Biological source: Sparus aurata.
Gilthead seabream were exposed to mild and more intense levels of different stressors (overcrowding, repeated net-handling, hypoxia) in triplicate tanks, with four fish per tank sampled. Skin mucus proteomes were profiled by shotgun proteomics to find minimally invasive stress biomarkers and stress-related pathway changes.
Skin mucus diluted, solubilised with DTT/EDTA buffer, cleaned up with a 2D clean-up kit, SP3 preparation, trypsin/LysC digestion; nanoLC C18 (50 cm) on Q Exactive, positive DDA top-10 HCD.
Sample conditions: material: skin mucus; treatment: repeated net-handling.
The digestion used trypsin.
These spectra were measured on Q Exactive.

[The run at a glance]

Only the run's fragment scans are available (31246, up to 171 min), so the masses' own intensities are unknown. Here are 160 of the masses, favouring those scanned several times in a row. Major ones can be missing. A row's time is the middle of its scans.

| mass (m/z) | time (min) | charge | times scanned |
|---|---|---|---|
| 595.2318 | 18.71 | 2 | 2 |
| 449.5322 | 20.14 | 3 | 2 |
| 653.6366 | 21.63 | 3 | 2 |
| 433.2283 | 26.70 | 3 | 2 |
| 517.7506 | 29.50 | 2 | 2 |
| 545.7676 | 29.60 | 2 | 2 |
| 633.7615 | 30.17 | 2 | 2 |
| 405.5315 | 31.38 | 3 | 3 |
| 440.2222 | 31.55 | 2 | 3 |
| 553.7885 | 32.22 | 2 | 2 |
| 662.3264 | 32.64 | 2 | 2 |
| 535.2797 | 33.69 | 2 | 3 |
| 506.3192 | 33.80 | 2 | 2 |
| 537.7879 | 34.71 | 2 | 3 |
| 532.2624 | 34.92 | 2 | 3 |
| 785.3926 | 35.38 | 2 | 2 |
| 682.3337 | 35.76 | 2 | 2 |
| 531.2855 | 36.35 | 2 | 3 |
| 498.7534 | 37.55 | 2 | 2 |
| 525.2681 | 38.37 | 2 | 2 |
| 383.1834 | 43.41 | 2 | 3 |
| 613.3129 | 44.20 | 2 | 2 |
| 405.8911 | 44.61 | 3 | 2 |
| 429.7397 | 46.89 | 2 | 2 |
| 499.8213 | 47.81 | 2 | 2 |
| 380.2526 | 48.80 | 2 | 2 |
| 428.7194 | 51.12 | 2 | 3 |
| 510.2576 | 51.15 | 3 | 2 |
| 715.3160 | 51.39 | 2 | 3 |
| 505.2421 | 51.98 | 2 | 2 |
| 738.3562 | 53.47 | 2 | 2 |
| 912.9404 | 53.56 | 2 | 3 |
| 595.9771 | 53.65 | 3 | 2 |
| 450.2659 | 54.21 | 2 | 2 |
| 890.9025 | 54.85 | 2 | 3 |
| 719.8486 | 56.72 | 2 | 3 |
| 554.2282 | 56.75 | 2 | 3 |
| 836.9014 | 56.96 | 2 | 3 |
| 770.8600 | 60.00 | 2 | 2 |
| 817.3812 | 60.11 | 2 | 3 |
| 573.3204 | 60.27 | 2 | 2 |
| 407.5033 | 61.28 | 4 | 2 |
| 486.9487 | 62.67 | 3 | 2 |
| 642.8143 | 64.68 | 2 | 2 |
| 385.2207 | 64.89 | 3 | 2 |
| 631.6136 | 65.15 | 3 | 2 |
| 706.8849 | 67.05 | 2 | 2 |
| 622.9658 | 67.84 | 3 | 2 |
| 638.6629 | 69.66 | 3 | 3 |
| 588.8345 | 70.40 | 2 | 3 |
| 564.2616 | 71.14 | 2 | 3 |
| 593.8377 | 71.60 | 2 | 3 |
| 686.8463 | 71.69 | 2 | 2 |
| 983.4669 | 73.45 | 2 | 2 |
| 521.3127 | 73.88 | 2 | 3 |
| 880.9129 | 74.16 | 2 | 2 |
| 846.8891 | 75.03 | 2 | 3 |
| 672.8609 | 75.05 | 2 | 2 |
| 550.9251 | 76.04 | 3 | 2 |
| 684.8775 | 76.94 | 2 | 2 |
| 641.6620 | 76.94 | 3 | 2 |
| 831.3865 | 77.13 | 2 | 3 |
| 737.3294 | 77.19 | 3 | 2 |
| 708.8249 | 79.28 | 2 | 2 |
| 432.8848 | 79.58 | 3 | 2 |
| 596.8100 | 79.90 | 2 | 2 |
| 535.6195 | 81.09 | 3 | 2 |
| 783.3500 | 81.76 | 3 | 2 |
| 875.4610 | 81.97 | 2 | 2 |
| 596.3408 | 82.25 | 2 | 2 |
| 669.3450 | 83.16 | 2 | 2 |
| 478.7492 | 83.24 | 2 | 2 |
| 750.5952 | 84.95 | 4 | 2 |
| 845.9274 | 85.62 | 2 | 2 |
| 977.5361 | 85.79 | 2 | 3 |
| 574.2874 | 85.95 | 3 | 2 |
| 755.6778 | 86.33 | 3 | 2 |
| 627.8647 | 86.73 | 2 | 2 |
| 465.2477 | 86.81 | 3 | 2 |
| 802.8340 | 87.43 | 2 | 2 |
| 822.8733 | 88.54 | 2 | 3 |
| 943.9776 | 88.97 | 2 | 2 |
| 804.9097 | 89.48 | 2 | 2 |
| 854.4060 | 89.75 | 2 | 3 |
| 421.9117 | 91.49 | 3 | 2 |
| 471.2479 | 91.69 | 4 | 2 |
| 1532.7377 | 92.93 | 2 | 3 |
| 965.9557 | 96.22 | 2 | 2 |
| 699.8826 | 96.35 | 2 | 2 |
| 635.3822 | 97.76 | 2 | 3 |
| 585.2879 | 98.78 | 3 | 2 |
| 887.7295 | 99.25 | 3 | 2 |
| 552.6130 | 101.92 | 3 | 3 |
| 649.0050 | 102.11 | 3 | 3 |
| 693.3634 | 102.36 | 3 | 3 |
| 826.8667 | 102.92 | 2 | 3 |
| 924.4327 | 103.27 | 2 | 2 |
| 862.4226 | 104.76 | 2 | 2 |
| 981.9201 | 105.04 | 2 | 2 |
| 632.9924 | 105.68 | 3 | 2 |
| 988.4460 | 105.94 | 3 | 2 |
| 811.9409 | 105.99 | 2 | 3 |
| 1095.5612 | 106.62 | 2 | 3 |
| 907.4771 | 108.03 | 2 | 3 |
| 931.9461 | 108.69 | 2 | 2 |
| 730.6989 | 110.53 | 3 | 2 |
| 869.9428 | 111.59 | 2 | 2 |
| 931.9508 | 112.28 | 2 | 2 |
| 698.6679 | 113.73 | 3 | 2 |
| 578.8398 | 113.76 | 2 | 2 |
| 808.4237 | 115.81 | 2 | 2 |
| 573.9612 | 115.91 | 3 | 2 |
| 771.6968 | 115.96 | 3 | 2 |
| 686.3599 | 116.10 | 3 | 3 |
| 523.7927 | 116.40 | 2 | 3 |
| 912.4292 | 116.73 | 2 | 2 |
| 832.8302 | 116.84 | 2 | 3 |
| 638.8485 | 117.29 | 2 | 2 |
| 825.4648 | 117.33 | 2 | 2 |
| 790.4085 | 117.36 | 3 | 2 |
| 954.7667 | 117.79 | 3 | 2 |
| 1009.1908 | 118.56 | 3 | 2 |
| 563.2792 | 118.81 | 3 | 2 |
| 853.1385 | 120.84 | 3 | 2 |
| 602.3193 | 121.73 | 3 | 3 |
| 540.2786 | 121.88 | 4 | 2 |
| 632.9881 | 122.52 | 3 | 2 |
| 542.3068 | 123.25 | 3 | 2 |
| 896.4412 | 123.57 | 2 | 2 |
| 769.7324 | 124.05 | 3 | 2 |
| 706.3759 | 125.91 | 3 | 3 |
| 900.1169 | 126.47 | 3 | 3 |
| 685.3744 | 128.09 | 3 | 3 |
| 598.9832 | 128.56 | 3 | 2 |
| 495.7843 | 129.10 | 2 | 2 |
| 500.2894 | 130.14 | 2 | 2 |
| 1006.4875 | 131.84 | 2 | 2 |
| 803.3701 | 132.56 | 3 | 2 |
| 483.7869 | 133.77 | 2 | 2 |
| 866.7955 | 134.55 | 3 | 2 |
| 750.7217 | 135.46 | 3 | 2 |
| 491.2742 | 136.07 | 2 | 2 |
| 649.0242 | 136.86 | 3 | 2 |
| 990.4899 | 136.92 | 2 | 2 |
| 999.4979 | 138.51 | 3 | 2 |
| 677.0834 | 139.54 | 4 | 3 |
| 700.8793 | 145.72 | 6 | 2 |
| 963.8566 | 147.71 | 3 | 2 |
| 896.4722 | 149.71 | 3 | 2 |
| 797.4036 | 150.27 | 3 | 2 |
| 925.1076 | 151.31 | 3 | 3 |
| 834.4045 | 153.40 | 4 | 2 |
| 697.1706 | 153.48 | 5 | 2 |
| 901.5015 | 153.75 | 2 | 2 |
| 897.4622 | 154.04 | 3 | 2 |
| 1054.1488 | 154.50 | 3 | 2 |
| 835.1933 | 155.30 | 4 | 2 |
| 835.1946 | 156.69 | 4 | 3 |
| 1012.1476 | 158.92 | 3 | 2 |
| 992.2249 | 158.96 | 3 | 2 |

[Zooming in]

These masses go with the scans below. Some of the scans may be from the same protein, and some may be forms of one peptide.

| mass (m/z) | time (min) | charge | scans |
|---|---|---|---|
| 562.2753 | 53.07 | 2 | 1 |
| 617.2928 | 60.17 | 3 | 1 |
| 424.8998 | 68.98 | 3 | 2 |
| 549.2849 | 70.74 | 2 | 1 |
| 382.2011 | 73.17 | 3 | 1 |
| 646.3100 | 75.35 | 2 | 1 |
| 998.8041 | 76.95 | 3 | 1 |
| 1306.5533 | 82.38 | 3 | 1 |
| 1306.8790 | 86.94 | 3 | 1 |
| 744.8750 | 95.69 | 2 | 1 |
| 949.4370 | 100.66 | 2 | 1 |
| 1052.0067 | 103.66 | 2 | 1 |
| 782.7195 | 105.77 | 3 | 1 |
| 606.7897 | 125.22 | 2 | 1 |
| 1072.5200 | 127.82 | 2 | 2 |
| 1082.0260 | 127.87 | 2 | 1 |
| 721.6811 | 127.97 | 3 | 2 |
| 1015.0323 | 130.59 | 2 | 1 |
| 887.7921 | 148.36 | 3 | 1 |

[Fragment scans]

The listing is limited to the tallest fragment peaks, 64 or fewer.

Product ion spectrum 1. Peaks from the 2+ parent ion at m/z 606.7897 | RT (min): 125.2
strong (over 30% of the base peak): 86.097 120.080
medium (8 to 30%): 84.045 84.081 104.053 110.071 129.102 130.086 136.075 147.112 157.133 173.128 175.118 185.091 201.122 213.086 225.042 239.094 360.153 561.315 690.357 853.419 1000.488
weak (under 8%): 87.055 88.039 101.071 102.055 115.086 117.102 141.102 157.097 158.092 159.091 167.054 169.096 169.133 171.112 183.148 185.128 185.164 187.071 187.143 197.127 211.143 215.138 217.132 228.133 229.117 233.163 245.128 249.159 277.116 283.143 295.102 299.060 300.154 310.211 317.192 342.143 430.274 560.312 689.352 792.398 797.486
Possible identities:
#1 DPFYEMLAAR	almost certain, 99%
From: Cytohesin 1a (CYTH1, A0A671YR36)
Ions assigned:
84.045	imm. E-H2O
86.097	imm. L/I
88.039	a1
102.055	imm. E
104.053	imm. M
120.080	imm. F
136.075	imm. Y
157.133	internal-LA-CO
158.092	y1-NH3
175.118	y1
185.091	a2
185.128	internal-LA
213.086	b2
217.132	internal-PF-CO
245.128	internal-PF
317.192	y3
342.143	b3-H2O
360.153	b3
430.274	y4
561.315	y5
690.357	y6
853.419	y7
1000.488	y8

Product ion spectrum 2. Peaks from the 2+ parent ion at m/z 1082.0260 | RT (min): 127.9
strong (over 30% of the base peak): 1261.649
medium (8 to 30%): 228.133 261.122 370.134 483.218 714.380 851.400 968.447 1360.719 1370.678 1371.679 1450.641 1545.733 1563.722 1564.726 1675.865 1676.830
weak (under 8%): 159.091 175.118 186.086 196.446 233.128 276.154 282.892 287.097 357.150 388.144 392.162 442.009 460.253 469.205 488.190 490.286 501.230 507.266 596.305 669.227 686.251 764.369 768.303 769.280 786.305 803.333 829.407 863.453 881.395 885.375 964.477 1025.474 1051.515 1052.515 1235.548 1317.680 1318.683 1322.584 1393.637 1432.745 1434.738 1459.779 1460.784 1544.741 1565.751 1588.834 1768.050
Possible identities:
#1 NAGNMSEVVPLSLSGAEQGFR	almost certain, 99%
From: Heterogeneous nuclear ribonucleoprotein L (HNRNPL, A0A671URG9)
Ions assigned:
175.118	y1
186.086	b2
357.150	b4
488.190	b5
507.266	y4
686.251	b7-H2O
764.369	y7
786.305	b8-NH3
803.333	b8
851.400	y8
885.375	b9-NH3
964.477	y9
1051.515	y10
1052.515	y10 isotope
1261.649	y12
1360.719	y13
1459.779	y14
1460.784	y14 isotope
1588.834	y15
1675.865	y16

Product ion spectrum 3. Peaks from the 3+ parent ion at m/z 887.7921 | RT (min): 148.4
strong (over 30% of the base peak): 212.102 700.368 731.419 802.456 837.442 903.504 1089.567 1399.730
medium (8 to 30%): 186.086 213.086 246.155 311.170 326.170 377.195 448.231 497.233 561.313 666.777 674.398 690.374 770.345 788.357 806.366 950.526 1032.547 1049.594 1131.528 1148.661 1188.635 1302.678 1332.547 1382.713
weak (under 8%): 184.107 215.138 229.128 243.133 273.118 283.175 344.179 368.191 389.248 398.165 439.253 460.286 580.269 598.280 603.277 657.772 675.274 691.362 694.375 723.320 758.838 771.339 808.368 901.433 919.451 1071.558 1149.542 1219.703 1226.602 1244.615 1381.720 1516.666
Possible identities:
#1 GQSSMTTILETLPNVGETAGLIAMAR	almost certain, 99%
From: Si:dkey-17e16.9 (LOC115573718, A0A671WXM6)
Ions assigned:
184.107	internal-PN-CO
186.086	b2
212.102	internal-PN
215.138	internal-TI
229.128	y2-NH3
243.133	internal-LE
246.155	y2
273.118	b3
311.170	internal-PNV
326.170	internal-LET-H2O
344.179	internal-LET
368.191	internal-PNVG
377.195	y3
448.231	y4
497.233	internal-PNVGE
561.313	y5
598.280	internal-PNVGET
674.398	y6
675.274	b7-H2O
691.362	y14-H2O^2+
700.368	y14^2+
731.419	y7
788.357	b8-H2O
802.456	y8
806.366	b8
901.433	b9-H2O
903.504	y9
919.451	b9
1032.547	y10
1071.558	y11-H2O
1089.567	y11
1131.528	b11-H2O
1149.542	b11
1188.635	y12
1244.615	b12-H2O
1302.678	y13
1381.720	y14-H2O
1382.713	y14-NH3
1399.730	y14
Likely also present: KVGDDAEDQTASDLAVVLFETATLR, charge 3, m/z 888.78; its peaks: y3 389.248, y4 460.286, y6 690.374, y7 837.442, y8 950.526, y9 1049.594, y10 1148.661, y11 1219.703, b13 1332.547, b15 1516.666

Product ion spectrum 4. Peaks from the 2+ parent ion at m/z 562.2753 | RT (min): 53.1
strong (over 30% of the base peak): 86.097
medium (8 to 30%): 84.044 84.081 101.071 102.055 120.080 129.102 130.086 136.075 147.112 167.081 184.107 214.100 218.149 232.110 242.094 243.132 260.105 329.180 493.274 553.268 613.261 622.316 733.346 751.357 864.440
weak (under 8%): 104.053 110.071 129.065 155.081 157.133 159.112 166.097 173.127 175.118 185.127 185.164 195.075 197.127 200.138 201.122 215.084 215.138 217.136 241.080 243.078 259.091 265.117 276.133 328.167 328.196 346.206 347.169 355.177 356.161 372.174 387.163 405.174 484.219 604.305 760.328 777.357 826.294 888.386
Possible identities:
#1 QMIEEFQAK	almost certain, 99%
From: Si:dkey-17e16.9 (LOC115573718, A0A671WXM6)
Ions assigned:
84.044	imm. E-H2O
84.081	imm. K-NH3
86.097	imm. L/I
101.071	a1
102.055	imm. E
104.053	imm. M
120.080	imm. F
129.102	y1-H2O
130.086	y1-NH3
147.112	y1
200.138	y2-H2O
201.122	y2-NH3
215.138	internal-IE-CO
218.149	y2
232.110	a2
241.080	internal-EE-H2O
242.094	b2-H2O
243.078	b2-NH3
243.132	internal-IE
259.091	internal-EE
260.105	b2
276.133	internal-FQ
328.196	y3-H2O
329.180	y3-NH3
346.206	y3
347.169	internal-FQA
355.177	b3-H2O
356.161	b3-NH3
372.174	internal-IEE
387.163	internal-EFQ-H2O
405.174	internal-EFQ
484.219	b4-H2O
493.274	y4
553.268	p-H2O^2+
604.305	y5-H2O
613.261	b5-H2O
622.316	y5
733.346	y6-H2O
751.357	y6
760.328	b6-H2O
864.440	y7
888.386	b7-H2O

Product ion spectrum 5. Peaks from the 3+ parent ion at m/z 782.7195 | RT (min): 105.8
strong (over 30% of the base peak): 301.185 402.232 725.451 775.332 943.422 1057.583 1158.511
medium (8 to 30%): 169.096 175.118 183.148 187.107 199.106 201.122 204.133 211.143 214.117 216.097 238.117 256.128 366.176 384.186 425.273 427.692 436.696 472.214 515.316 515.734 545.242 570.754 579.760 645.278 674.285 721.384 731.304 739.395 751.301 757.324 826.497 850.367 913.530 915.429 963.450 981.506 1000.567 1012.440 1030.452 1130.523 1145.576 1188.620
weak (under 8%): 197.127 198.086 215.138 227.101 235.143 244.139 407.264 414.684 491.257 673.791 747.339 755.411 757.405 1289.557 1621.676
Possible identities:
#1 SRWDETPASQMGSSTPLLTPGK	almost certain, 99%
From: Splicing factor 3B subunit 1 (SF3B1, A0A671YK81)
Ions assigned:
169.096	internal-PA
183.148	internal-PL-CO
187.107	y2-NH3
197.127	internal-LT-H2O
198.086	internal-SQ-H2O
199.106	internal-TP
204.133	y2
211.143	internal-PL
215.138	internal-LT
216.097	internal-SQ
238.117	internal-PAS-H2O
244.139	b2
256.128	internal-PAS
301.185	y3
384.186	internal-PASQ
402.232	y4
425.273	internal-TPLL
427.692	b7-H2O^2+
436.696	b7^2+
472.214	b8^2+
515.316	y5
515.734	b9^2+
545.242	b4
570.754	b10-H2O^2+
579.760	b10^2+
645.278	b11^2+
673.791	b12^2+
674.285	b5
725.451	y7
747.339	a6
757.324	b6-H2O
775.332	b6
826.497	y8
913.530	y9
915.429	a8
943.422	b8
1000.567	y10
1012.440	b9-H2O
1030.452	b9
1057.583	y11
1130.523	a10
1158.511	b10
1188.620	y12
1289.557	b11
1621.676	b15

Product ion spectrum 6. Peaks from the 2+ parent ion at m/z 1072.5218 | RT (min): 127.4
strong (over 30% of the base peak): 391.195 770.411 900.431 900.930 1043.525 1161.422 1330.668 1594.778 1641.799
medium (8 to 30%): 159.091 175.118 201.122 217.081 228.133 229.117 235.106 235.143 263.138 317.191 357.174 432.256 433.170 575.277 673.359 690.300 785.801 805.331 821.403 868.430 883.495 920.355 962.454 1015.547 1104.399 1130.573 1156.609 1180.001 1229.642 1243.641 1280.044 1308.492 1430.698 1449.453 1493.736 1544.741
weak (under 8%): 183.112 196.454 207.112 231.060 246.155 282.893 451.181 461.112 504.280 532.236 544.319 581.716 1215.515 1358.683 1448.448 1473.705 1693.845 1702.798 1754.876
Possible identities:
#1 SFSEVTYSSLC(cam)LPENIAAR	almost certain, 99%
From: Si:dkey-17e16.9 (LOC115573718, A0A671WXM6)
Ions assigned:
175.118	y1
207.112	a2
235.106	b2
246.155	y2
317.191	y3
357.174	internal-ENI
433.170	b4-H2O
451.181	b4
532.236	b5-H2O
544.319	y5
673.359	y6
770.411	y7
883.495	y8
1043.525	y9
1156.609	y10
1243.641	y11
1330.668	y12
1493.736	y13
1594.778	y14
1693.845	y15
Likely also present: YVQLPADEVDTQLLQDAAR, charge 2, m/z 1073.04; its peaks: b2 263.138, b3 391.195, b4 504.280, y9 1015.547, y10 1130.573, y11 1229.642, y12 1358.683, y13 1473.705, y14 1544.741, y15 1641.799, y16 1754.876

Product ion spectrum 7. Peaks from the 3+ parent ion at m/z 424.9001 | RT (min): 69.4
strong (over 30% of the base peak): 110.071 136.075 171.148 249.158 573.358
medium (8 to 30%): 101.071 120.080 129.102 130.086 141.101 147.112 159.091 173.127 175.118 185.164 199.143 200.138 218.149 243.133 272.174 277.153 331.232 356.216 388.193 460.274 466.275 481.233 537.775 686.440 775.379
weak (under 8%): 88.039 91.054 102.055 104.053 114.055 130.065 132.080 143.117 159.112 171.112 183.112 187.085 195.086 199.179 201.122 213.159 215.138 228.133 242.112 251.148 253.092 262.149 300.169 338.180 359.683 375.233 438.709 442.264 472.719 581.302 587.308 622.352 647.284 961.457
Possible identities:
#1 VVLWGHDYRK	almost certain, 99%
From: EMAP like 2 (EML2, A0A671WED7)
Ions assigned:
88.039	imm. D
110.071	imm. H
129.102	y1-H2O
130.086	y1-NH3
136.075	imm. Y
147.112	y1
159.091	imm. W
171.148	a2
185.164	internal-VL-CO
195.086	internal-GH
199.143	b2
213.159	internal-VL
253.092	internal-HD
272.174	internal-LW-CO
300.169	internal-LW
359.683	y5^2+
388.193	y6^2+
466.275	y3
472.719	y7-NH3^2+
481.233	y7^2+
537.775	y8^2+
581.302	y4
587.308	y9^2+
775.379	y6
961.457	y7

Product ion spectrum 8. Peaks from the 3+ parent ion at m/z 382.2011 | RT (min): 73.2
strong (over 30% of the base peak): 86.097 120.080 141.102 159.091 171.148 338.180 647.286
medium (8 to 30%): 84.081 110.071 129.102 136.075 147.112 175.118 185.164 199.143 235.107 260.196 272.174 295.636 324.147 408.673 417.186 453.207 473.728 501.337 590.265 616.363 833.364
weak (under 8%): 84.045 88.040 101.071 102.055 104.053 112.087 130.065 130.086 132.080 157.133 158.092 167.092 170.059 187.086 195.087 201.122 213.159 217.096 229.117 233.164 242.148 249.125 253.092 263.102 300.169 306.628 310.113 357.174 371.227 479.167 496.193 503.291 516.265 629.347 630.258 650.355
Relative to scan 7, the neutral mass is about 128.10 Da lighter. Recurring here: scan 7's b2. Moved by the same mass, divided by the ion's charge: scan 7's y3 to 338.180 (y2 here), y4 to 453.207 (y3 here), y5^2+ to 295.636 (y4^2+ here), y6 to 647.286 (y5 here), y6^2+ to 324.147 (y5^2+ here).
Possible identities:
#1 VVLWGHDYR	almost certain, 99%
From: EMAP like 2 (EML2, A0A671WED7)
Ions assigned:
86.097	imm. L/I
88.040	imm. D
110.071	imm. H
112.087	imm. R-NH3
136.075	imm. Y
158.092	y1-NH3
159.091	imm. W
167.092	internal-GH-CO
171.148	a2
175.118	y1
185.164	internal-VL-CO
195.087	internal-GH
199.143	b2
213.159	internal-VL
253.092	internal-HD
272.174	internal-LW-CO
295.636	y4^2+
300.169	internal-LW
310.113	internal-GHD
324.147	y5^2+
338.180	y2
408.673	y6-NH3^2+
417.186	y6^2+
453.207	y3
473.728	y7^2+
496.193	internal-WGHD
590.265	y4
630.258	y5-NH3
647.286	y5
833.364	y6

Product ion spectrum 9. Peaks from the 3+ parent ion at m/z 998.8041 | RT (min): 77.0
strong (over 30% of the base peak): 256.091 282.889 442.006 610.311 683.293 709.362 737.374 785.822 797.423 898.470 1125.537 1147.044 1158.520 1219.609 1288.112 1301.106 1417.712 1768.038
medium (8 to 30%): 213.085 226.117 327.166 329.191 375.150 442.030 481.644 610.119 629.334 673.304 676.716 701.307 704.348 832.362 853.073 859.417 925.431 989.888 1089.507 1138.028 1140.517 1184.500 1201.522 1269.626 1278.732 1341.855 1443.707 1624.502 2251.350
Possible identities:
#1 GSETPGATPSTRMWDPTPSHTPAGAATPGR as its M+3 isotope	highly likely, 90%
From: Splicing factor 3B subunit 1 (SF3B1, A0A671YK81)
Ions assigned:
213.085	internal-DP
226.117	internal-PGA
256.091	b3-H2O
327.166	internal-TPGA
329.191	y3
375.150	b4
610.311	y13^2+
629.334	y7
683.293	b8-H2O
701.307	b8
709.362	y15^2+
797.423	y9
898.470	y10
925.431	y18^2+
1219.609	y13
1417.712	y15

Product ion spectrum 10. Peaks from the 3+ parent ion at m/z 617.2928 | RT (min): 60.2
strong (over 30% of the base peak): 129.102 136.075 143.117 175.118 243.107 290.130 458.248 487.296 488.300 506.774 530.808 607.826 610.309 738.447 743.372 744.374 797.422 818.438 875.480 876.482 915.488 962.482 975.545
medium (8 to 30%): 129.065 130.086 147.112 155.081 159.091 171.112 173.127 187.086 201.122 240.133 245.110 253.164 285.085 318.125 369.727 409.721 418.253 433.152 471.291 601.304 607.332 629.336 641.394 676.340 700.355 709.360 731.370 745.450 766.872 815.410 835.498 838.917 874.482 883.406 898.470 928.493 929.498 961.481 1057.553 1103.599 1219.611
Possible identities:
#1 MWDPTPSHTPAGAATPGR	highly likely, 90%
From: Splicing factor 3B subunit 1 (SF3B1, A0A671YK81)
Ions assigned:
159.091	imm. W
175.118	y1
290.130	a2
318.125	b2
433.152	b3
601.304	y13-H2O^2+
610.309	y13^2+
629.336	y7
700.355	y15-H2O^2+
709.360	y15^2+
766.872	y16^2+
797.422	y9
898.470	y10
1219.611	y13

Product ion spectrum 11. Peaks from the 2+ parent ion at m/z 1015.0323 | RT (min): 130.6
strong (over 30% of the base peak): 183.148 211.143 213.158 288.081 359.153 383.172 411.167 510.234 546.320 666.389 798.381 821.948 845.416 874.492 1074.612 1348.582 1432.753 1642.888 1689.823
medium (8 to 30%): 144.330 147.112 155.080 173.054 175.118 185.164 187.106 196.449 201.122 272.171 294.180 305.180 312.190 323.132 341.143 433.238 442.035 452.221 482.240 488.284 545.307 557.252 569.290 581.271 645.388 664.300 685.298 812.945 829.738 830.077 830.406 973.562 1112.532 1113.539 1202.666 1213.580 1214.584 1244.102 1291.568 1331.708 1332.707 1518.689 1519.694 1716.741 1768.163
Possible identities:
#1 GDDVPLTEQTVTQVLQSAK	highly likely, 90%
From: Coatomer subunit zeta (COPZ1, A0A671X9N0)
Ions assigned:
147.112	y1
173.054	b2
201.122	y2-NH3
288.081	b3
305.180	y3
312.190	internal-PLT
341.143	internal-TEQ-H2O
359.153	internal-TEQ
433.238	y4
546.320	y5
569.290	internal-PLTEQ
645.388	y6
812.945	y15-H2O^2+
821.948	y15^2+
874.492	y8
973.562	y9
1074.612	y10
1202.666	y11
1331.708	y12
1332.707	y12 isotope
1432.753	y13
1642.888	y15
Likely also present: IVVGSDDQTGSFFEGPPFK, charge 2, m/z 1013.99; its peaks: b2 213.158, y2 294.180, y4 488.284, y5 545.307, y10 1112.532, y11 1213.580

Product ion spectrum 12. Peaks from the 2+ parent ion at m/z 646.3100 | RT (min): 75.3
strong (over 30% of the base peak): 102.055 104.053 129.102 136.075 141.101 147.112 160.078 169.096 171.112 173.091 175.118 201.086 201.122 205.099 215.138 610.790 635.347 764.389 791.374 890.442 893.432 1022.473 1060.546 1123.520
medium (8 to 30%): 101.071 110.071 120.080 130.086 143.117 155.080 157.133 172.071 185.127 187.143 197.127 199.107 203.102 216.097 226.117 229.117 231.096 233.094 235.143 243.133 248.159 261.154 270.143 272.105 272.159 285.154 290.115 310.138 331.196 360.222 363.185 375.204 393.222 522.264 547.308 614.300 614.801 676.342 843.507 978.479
Possible identities:
#1 APTEEELEAFR	almost certain, 99%
From: Pre-mRNA-splicing factor SLU7 (SLU7, A0A671UEJ5)
Ions assigned:
102.055	imm. E
120.080	imm. F
141.101	a2
169.096	b2
175.118	y1
270.143	b3
393.222	y3
522.264	y4
610.790	y10^2+
635.347	y5
764.389	y6
893.432	y7
1022.473	y8
1123.520	y9

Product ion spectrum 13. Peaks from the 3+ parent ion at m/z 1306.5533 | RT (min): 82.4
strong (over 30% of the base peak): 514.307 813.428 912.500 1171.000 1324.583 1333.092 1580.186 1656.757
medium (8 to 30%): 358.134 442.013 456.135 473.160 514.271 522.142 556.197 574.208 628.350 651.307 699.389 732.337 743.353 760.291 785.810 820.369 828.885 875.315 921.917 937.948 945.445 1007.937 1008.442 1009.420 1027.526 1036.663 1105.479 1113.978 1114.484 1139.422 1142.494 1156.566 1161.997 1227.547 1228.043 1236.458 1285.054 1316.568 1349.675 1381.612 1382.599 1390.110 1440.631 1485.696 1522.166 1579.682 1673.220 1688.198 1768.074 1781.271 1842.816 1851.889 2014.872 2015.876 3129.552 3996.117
Possible identities:
#1 NDQDTWDYTNPNLGGPDGDADGNGSNAEDVNANPNKR	almost certain, 99%
From: Heterogeneous nuclear ribonucleoprotein L (HNRNPL, A0A671URG9)
Ions assigned:
358.134	b3
456.135	b4-NH3
473.160	b4
514.307	y4
556.197	b5-H2O
574.208	b5
628.350	y5
699.389	y6
743.353	y14^2+
760.291	b6
813.428	y7
820.369	y16-NH3^2+
828.885	y16^2+
875.315	b7
912.500	y8
921.917	y18^2+
1007.937	y20^2+
1008.442	y20^2+ isotope
1027.526	y9
1113.978	y22^2+
1114.484	y22^2+ isotope
1139.422	b9
1142.494	y23^2+
1156.566	y10
1161.997	y24-H2O^2+
1171.000	y24^2+
1227.547	y25^2+
1228.043	y25^2+ isotope
1324.583	y27-NH3^2+
1333.092	y27^2+
1390.110	y28^2+
1440.631	y29^2+
1485.696	y14
1522.166	y30^2+
1579.682	y31^2+
1580.186	y31^2+ isotope
1656.757	y16
1842.816	y18
2014.872	y20
2015.876	y20 isotope

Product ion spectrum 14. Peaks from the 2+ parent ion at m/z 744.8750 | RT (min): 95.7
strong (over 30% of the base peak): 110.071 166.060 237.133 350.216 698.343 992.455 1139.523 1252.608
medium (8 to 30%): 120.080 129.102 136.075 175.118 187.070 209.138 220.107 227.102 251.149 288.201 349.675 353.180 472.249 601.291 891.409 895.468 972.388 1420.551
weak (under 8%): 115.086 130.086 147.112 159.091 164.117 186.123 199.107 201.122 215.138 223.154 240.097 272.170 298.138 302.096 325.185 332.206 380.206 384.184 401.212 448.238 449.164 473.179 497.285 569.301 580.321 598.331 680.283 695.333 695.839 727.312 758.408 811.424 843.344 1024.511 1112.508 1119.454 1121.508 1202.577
Possible identities:
#1 VHLFTFPC(cam)SQPR	almost certain, 99%
From: EMAP like 2 (EML2, A0A671WED7)
Ions assigned:
110.071	imm. H
120.080	imm. F
175.118	y1
209.138	a2
223.154	internal-HL-CO
237.133	b2
251.149	internal-HL
272.170	y2
332.206	b3-H2O
350.216	b3
473.179	internal-PC(cam)SQ
497.285	b4
580.321	b5-H2O
598.331	b5
695.333	y11^2+
695.839	y11^2+ isotope
727.312	y6-NH3
891.409	y7
992.455	y8
1121.508	y9-H2O
1139.523	y9
1252.608	y10
Likely also present: KDDGTYYEFGEDIPEAPER, charge 3, m/z 744.33; its peaks: y3 401.212, y4 472.249, y5 601.291, b6 680.283, y6 698.343, y7 811.424, b7 843.344, b8 972.388, y10 1112.508, b9 1119.454, b12 1420.551

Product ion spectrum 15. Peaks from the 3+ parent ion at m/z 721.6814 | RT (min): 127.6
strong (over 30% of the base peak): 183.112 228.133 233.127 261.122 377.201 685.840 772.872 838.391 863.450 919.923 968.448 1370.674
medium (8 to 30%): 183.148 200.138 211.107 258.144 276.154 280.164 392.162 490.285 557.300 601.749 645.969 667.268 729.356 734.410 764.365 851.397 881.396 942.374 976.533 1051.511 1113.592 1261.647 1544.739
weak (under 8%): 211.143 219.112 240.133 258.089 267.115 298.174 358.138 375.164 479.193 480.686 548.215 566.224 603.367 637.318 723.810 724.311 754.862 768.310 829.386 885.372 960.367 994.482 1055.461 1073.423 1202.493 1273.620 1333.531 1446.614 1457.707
The same neutral mass as scan 2, at another charge and at about the same time. Shared peaks include that scan's y7, y8, y10 and y12.
Possible identities:
#1 NAGNMSEVVPLSLSGAEQGFR	about even, 55%
From: Heterogeneous nuclear ribonucleoprotein L (HNRNPL, A0A671URG9), if the peptide is right
Ions assigned:
764.365	y7
851.397	y8
885.372	b9-NH3
1051.511	y10
1261.647	y12

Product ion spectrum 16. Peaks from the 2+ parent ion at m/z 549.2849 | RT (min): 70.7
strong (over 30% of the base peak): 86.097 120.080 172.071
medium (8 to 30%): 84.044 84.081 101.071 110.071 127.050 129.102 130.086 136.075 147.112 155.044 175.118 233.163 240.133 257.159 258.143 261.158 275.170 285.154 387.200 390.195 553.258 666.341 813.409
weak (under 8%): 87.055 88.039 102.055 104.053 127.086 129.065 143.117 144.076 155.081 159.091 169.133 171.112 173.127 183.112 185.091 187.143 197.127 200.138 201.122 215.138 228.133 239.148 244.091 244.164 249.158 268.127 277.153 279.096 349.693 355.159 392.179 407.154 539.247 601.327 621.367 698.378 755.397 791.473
Possible identities:
#1 GNIFIYDQK	almost certain, 99%
From: Si:dkey-17e16.9 (LOC115573718, A0A671WXM6)
Ions assigned:
84.044	imm. Q-NH3
84.081	imm. K-NH3
86.097	imm. L/I
87.055	imm. N
88.039	imm. D
101.071	imm. Q
120.080	imm. F
129.102	y1-H2O
130.086	y1-NH3
136.075	imm. Y
144.076	a2
147.112	y1
155.044	b2-NH3
172.071	b2
200.138	internal-NI-CO
228.133	internal-NI
233.163	internal-IF-CO
244.091	internal-DQ
249.158	internal-IY-CO
257.159	a3
258.143	y2-NH3
261.158	internal-IF
268.127	b3-NH3
275.170	y2
277.153	internal-IY
279.096	internal-YD
285.154	b3
390.195	y3
392.179	internal-IYD
407.154	internal-YDQ
539.247	internal-FIYD
553.258	y4
666.341	y5
813.409	y6

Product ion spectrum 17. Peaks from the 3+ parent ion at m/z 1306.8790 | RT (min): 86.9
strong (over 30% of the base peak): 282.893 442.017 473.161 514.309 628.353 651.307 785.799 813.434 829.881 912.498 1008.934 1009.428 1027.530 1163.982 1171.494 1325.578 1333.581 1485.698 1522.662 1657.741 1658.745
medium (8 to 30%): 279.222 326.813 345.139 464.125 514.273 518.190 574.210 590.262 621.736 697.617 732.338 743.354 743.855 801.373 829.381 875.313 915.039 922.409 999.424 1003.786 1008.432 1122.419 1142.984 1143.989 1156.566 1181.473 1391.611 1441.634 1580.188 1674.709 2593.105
Against scan 13, the neutral mass is about 0.98 Da heavier. Shared peaks include that scan's y4, y5, y7, y8, y9, y10, y14 and y14^2+. Shifted by that mass, divided by the ion's charge: scan 13's y16 to 1657.741, y16^2+ to 829.381, y18^2+ to 922.409, y20^2+ to 1008.432, y23^2+ to 1142.984.
Possible identities:
#1 NDQDTWDYTNPNLGGPDGDADGN(deam)GSNAEDVNANPNKR	highly likely, 90%
From: Heterogeneous nuclear ribonucleoprotein L (HNRNPL, A0A671URG9)
Ions assigned:
345.139	internal-QDT
473.161	b4
514.309	y4
518.190	internal-DTWD
574.210	b5
628.353	y5
743.354	y14^2+
743.855	y14^2+ isotope
813.434	y7
829.381	y16^2+
829.881	y16^2+ isotope
875.313	b7
912.498	y8
922.409	y18^2+
999.424	y20-H2O^2+
1008.432	y20^2+
1008.934	y20^2+ isotope
1009.428	y20^2+ 2nd isotope
1027.530	y9
1142.984	y23^2+
1156.566	y10
1171.494	y24^2+
1333.581	y27^2+
1485.698	y14
1522.662	y30^2+
1580.188	y31^2+
1657.741	y16
1658.745	y16 isotope

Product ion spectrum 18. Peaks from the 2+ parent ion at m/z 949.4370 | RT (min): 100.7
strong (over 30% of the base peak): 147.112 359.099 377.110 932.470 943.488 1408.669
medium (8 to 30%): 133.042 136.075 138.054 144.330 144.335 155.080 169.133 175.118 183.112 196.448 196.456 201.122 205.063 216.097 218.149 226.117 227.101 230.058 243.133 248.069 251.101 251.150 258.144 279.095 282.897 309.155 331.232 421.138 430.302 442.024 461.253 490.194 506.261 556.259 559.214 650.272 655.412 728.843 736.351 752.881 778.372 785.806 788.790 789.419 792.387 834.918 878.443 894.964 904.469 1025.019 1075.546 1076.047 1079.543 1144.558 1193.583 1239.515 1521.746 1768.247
Possible identities:
#1 C(cam)SELSQNFPVTEEMVK	almost certain, 99%
From: Si:dkey-17e16.9 (LOC115573718, A0A671WXM6)
Ions assigned:
133.042	a1
147.112	y1
230.058	b2-H2O
248.069	b2
359.099	b3-H2O
377.110	b3
490.194	b4
506.261	y4
556.259	internal-PVTEE
559.214	b5-H2O
736.351	y6
932.470	y8
1079.543	y9
1193.583	y10
1408.669	y12
1521.746	y13

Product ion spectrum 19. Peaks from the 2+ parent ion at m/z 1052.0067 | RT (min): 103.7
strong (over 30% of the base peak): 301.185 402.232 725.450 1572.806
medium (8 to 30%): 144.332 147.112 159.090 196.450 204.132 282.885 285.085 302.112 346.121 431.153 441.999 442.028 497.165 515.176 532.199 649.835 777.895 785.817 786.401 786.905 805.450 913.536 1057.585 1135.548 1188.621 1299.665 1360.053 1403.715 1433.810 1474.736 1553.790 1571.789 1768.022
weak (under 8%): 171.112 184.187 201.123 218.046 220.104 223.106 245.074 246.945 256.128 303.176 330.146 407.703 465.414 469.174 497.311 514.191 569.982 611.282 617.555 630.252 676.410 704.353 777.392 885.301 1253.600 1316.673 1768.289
Compared with scan 5, this peptide measures about 243.14 Da lighter. Shared peaks include that scan's y2, y3, y4, y7, y9, y11 and y12. Shifted by that mass: scan 5's b4 to 302.112 (b2 here), b5 to 431.153 (b3 here), b6 to 532.199 (b4 here).
Possible identities:
#1 WDETPASQMGSSTPLLTPGK	almost certain, 99%
From: Splicing factor 3B subunit 1 (SF3B1, A0A671YK81)
Ions assigned:
147.112	y1
159.090	imm. W
204.132	y2
245.074	internal-DE
256.128	internal-PAS
301.185	y3
302.112	b2
346.121	internal-DET
402.232	y4
431.153	b3
497.311	y5-H2O
514.191	b4-H2O
532.199	b4
649.835	y13-H2O^2+
725.450	y7
777.392	y16-H2O^2+
777.895	y16-NH3^2+
786.401	y16^2+
786.905	y16^2+ isotope
913.536	y9
1057.585	y11
1188.621	y12
1299.665	y13-NH3
1316.673	y13
1403.715	y14
1474.736	y15
1553.790	y16-H2O
1571.789	y16

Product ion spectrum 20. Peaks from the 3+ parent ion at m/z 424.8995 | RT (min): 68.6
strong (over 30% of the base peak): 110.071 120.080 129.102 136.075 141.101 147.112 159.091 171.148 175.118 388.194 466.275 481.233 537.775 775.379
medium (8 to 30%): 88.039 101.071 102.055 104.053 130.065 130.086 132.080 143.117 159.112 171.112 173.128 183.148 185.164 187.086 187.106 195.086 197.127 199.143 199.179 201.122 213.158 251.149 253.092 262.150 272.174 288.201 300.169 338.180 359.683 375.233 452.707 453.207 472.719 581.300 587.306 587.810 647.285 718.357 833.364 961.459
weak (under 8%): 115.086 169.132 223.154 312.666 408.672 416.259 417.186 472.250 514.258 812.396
Same precursor as scan 7. Shared peaks include that scan's y4, y5^2+, y6, y6^2+, y7, y7^2+, y8^2+ and y9^2+.
Possible identities:
#1 VVLWGHDYRK	almost certain, 99%
From: EMAP like 2 (EML2, A0A671WED7)
Ions assigned:
88.039	imm. D
110.071	imm. H
129.102	y1-H2O
130.086	y1-NH3
136.075	imm. Y
147.112	y1
159.091	imm. W
171.148	a2
185.164	internal-VL-CO
195.086	internal-GH
199.143	b2
213.158	internal-VL
253.092	internal-HD
272.174	internal-LW-CO
300.169	internal-LW
359.683	y5^2+
388.194	y6^2+
466.275	y3
472.719	y7-NH3^2+
481.233	y7^2+
537.775	y8^2+
581.300	y4
587.306	y9^2+
587.810	y9^2+ isotope
718.357	y5
775.379	y6
961.459	y7

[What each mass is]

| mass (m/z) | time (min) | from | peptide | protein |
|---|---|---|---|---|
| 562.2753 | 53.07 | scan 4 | QMIEEFQAK | Si:dkey-17e16.9 (A0A671WXM6) |
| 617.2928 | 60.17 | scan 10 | MWDPTPSHTPAGAATPGR | SF3B1 |
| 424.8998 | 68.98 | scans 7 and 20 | VVLWGHDYRK | EML2 |
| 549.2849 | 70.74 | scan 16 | GNIFIYDQK | Si:dkey-17e16.9 (A0A671WXM6) |
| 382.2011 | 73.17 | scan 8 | VVLWGHDYR | EML2 |
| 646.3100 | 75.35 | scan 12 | APTEEELEAFR | SLU7 |
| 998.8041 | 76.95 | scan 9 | GSETPGATPSTRMWDPTPSHTPAGAATPGR as its M+3 isotope | SF3B1 |
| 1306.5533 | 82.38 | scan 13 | NDQDTWDYTNPNLGGPDGDADGNGSNAEDVNANPNKR | HNRNPL |
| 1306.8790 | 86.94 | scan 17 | NDQDTWDYTNPNLGGPDGDADGN(deam)GSNAEDVNANPNKR | HNRNPL |
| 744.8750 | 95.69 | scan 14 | VHLFTFPC(cam)SQPR | EML2 |
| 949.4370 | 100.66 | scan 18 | C(cam)SELSQNFPVTEEMVK | Si:dkey-17e16.9 (A0A671WXM6) |
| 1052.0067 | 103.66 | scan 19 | WDETPASQMGSSTPLLTPGK | SF3B1 |
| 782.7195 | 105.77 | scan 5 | SRWDETPASQMGSSTPLLTPGK | SF3B1 |
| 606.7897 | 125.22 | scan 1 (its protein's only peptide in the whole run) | DPFYEMLAAR | CYTH1 (rests on one peptide) |
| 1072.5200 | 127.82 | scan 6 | SFSEVTYSSLC(cam)LPENIAAR | Si:dkey-17e16.9 (A0A671WXM6) |
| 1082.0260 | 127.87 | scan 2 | NAGNMSEVVPLSLSGAEQGFR | HNRNPL |
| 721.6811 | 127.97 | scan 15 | NAGNMSEVVPLSLSGAEQGFR (uncertain) | HNRNPL, if the peptide is right |
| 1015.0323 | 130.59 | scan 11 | GDDVPLTEQTVTQVLQSAK | COPZ1 |
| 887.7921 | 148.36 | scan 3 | GQSSMTTILETLPNVGETAGLIAMAR | Si:dkey-17e16.9 (A0A671WXM6) |

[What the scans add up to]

- Scans 2, 13 and 17: 2 peptides of Heterogeneous nuclear ribonucleoprotein L (HNRNPL, A0A671URG9). These scans cover residues 214-250 and 510-530 of its 552 residues. Scan 15 may belong here too.
- Scans 3, 4, 6, 16 and 18: 5 peptides of Si:dkey-17e16.9 (LOC115573718, A0A671WXM6). These scans cover residues 223-238, 254-262, 402-420, 540-565 and 592-600 of its 633 residues.
- Scans 5, 9, 10 and 19: 4 peptides of Splicing factor 3B subunit 1 (SF3B1, A0A671YK81). These scans cover residues 252-281 and 346-367 of its 1314 residues.
- Scans 7, 8, 14 and 20: 3 peptides of EMAP like 2 (EML2, A0A671WED7). These scans cover residues 468-477 and 747-758 of its 799 residues.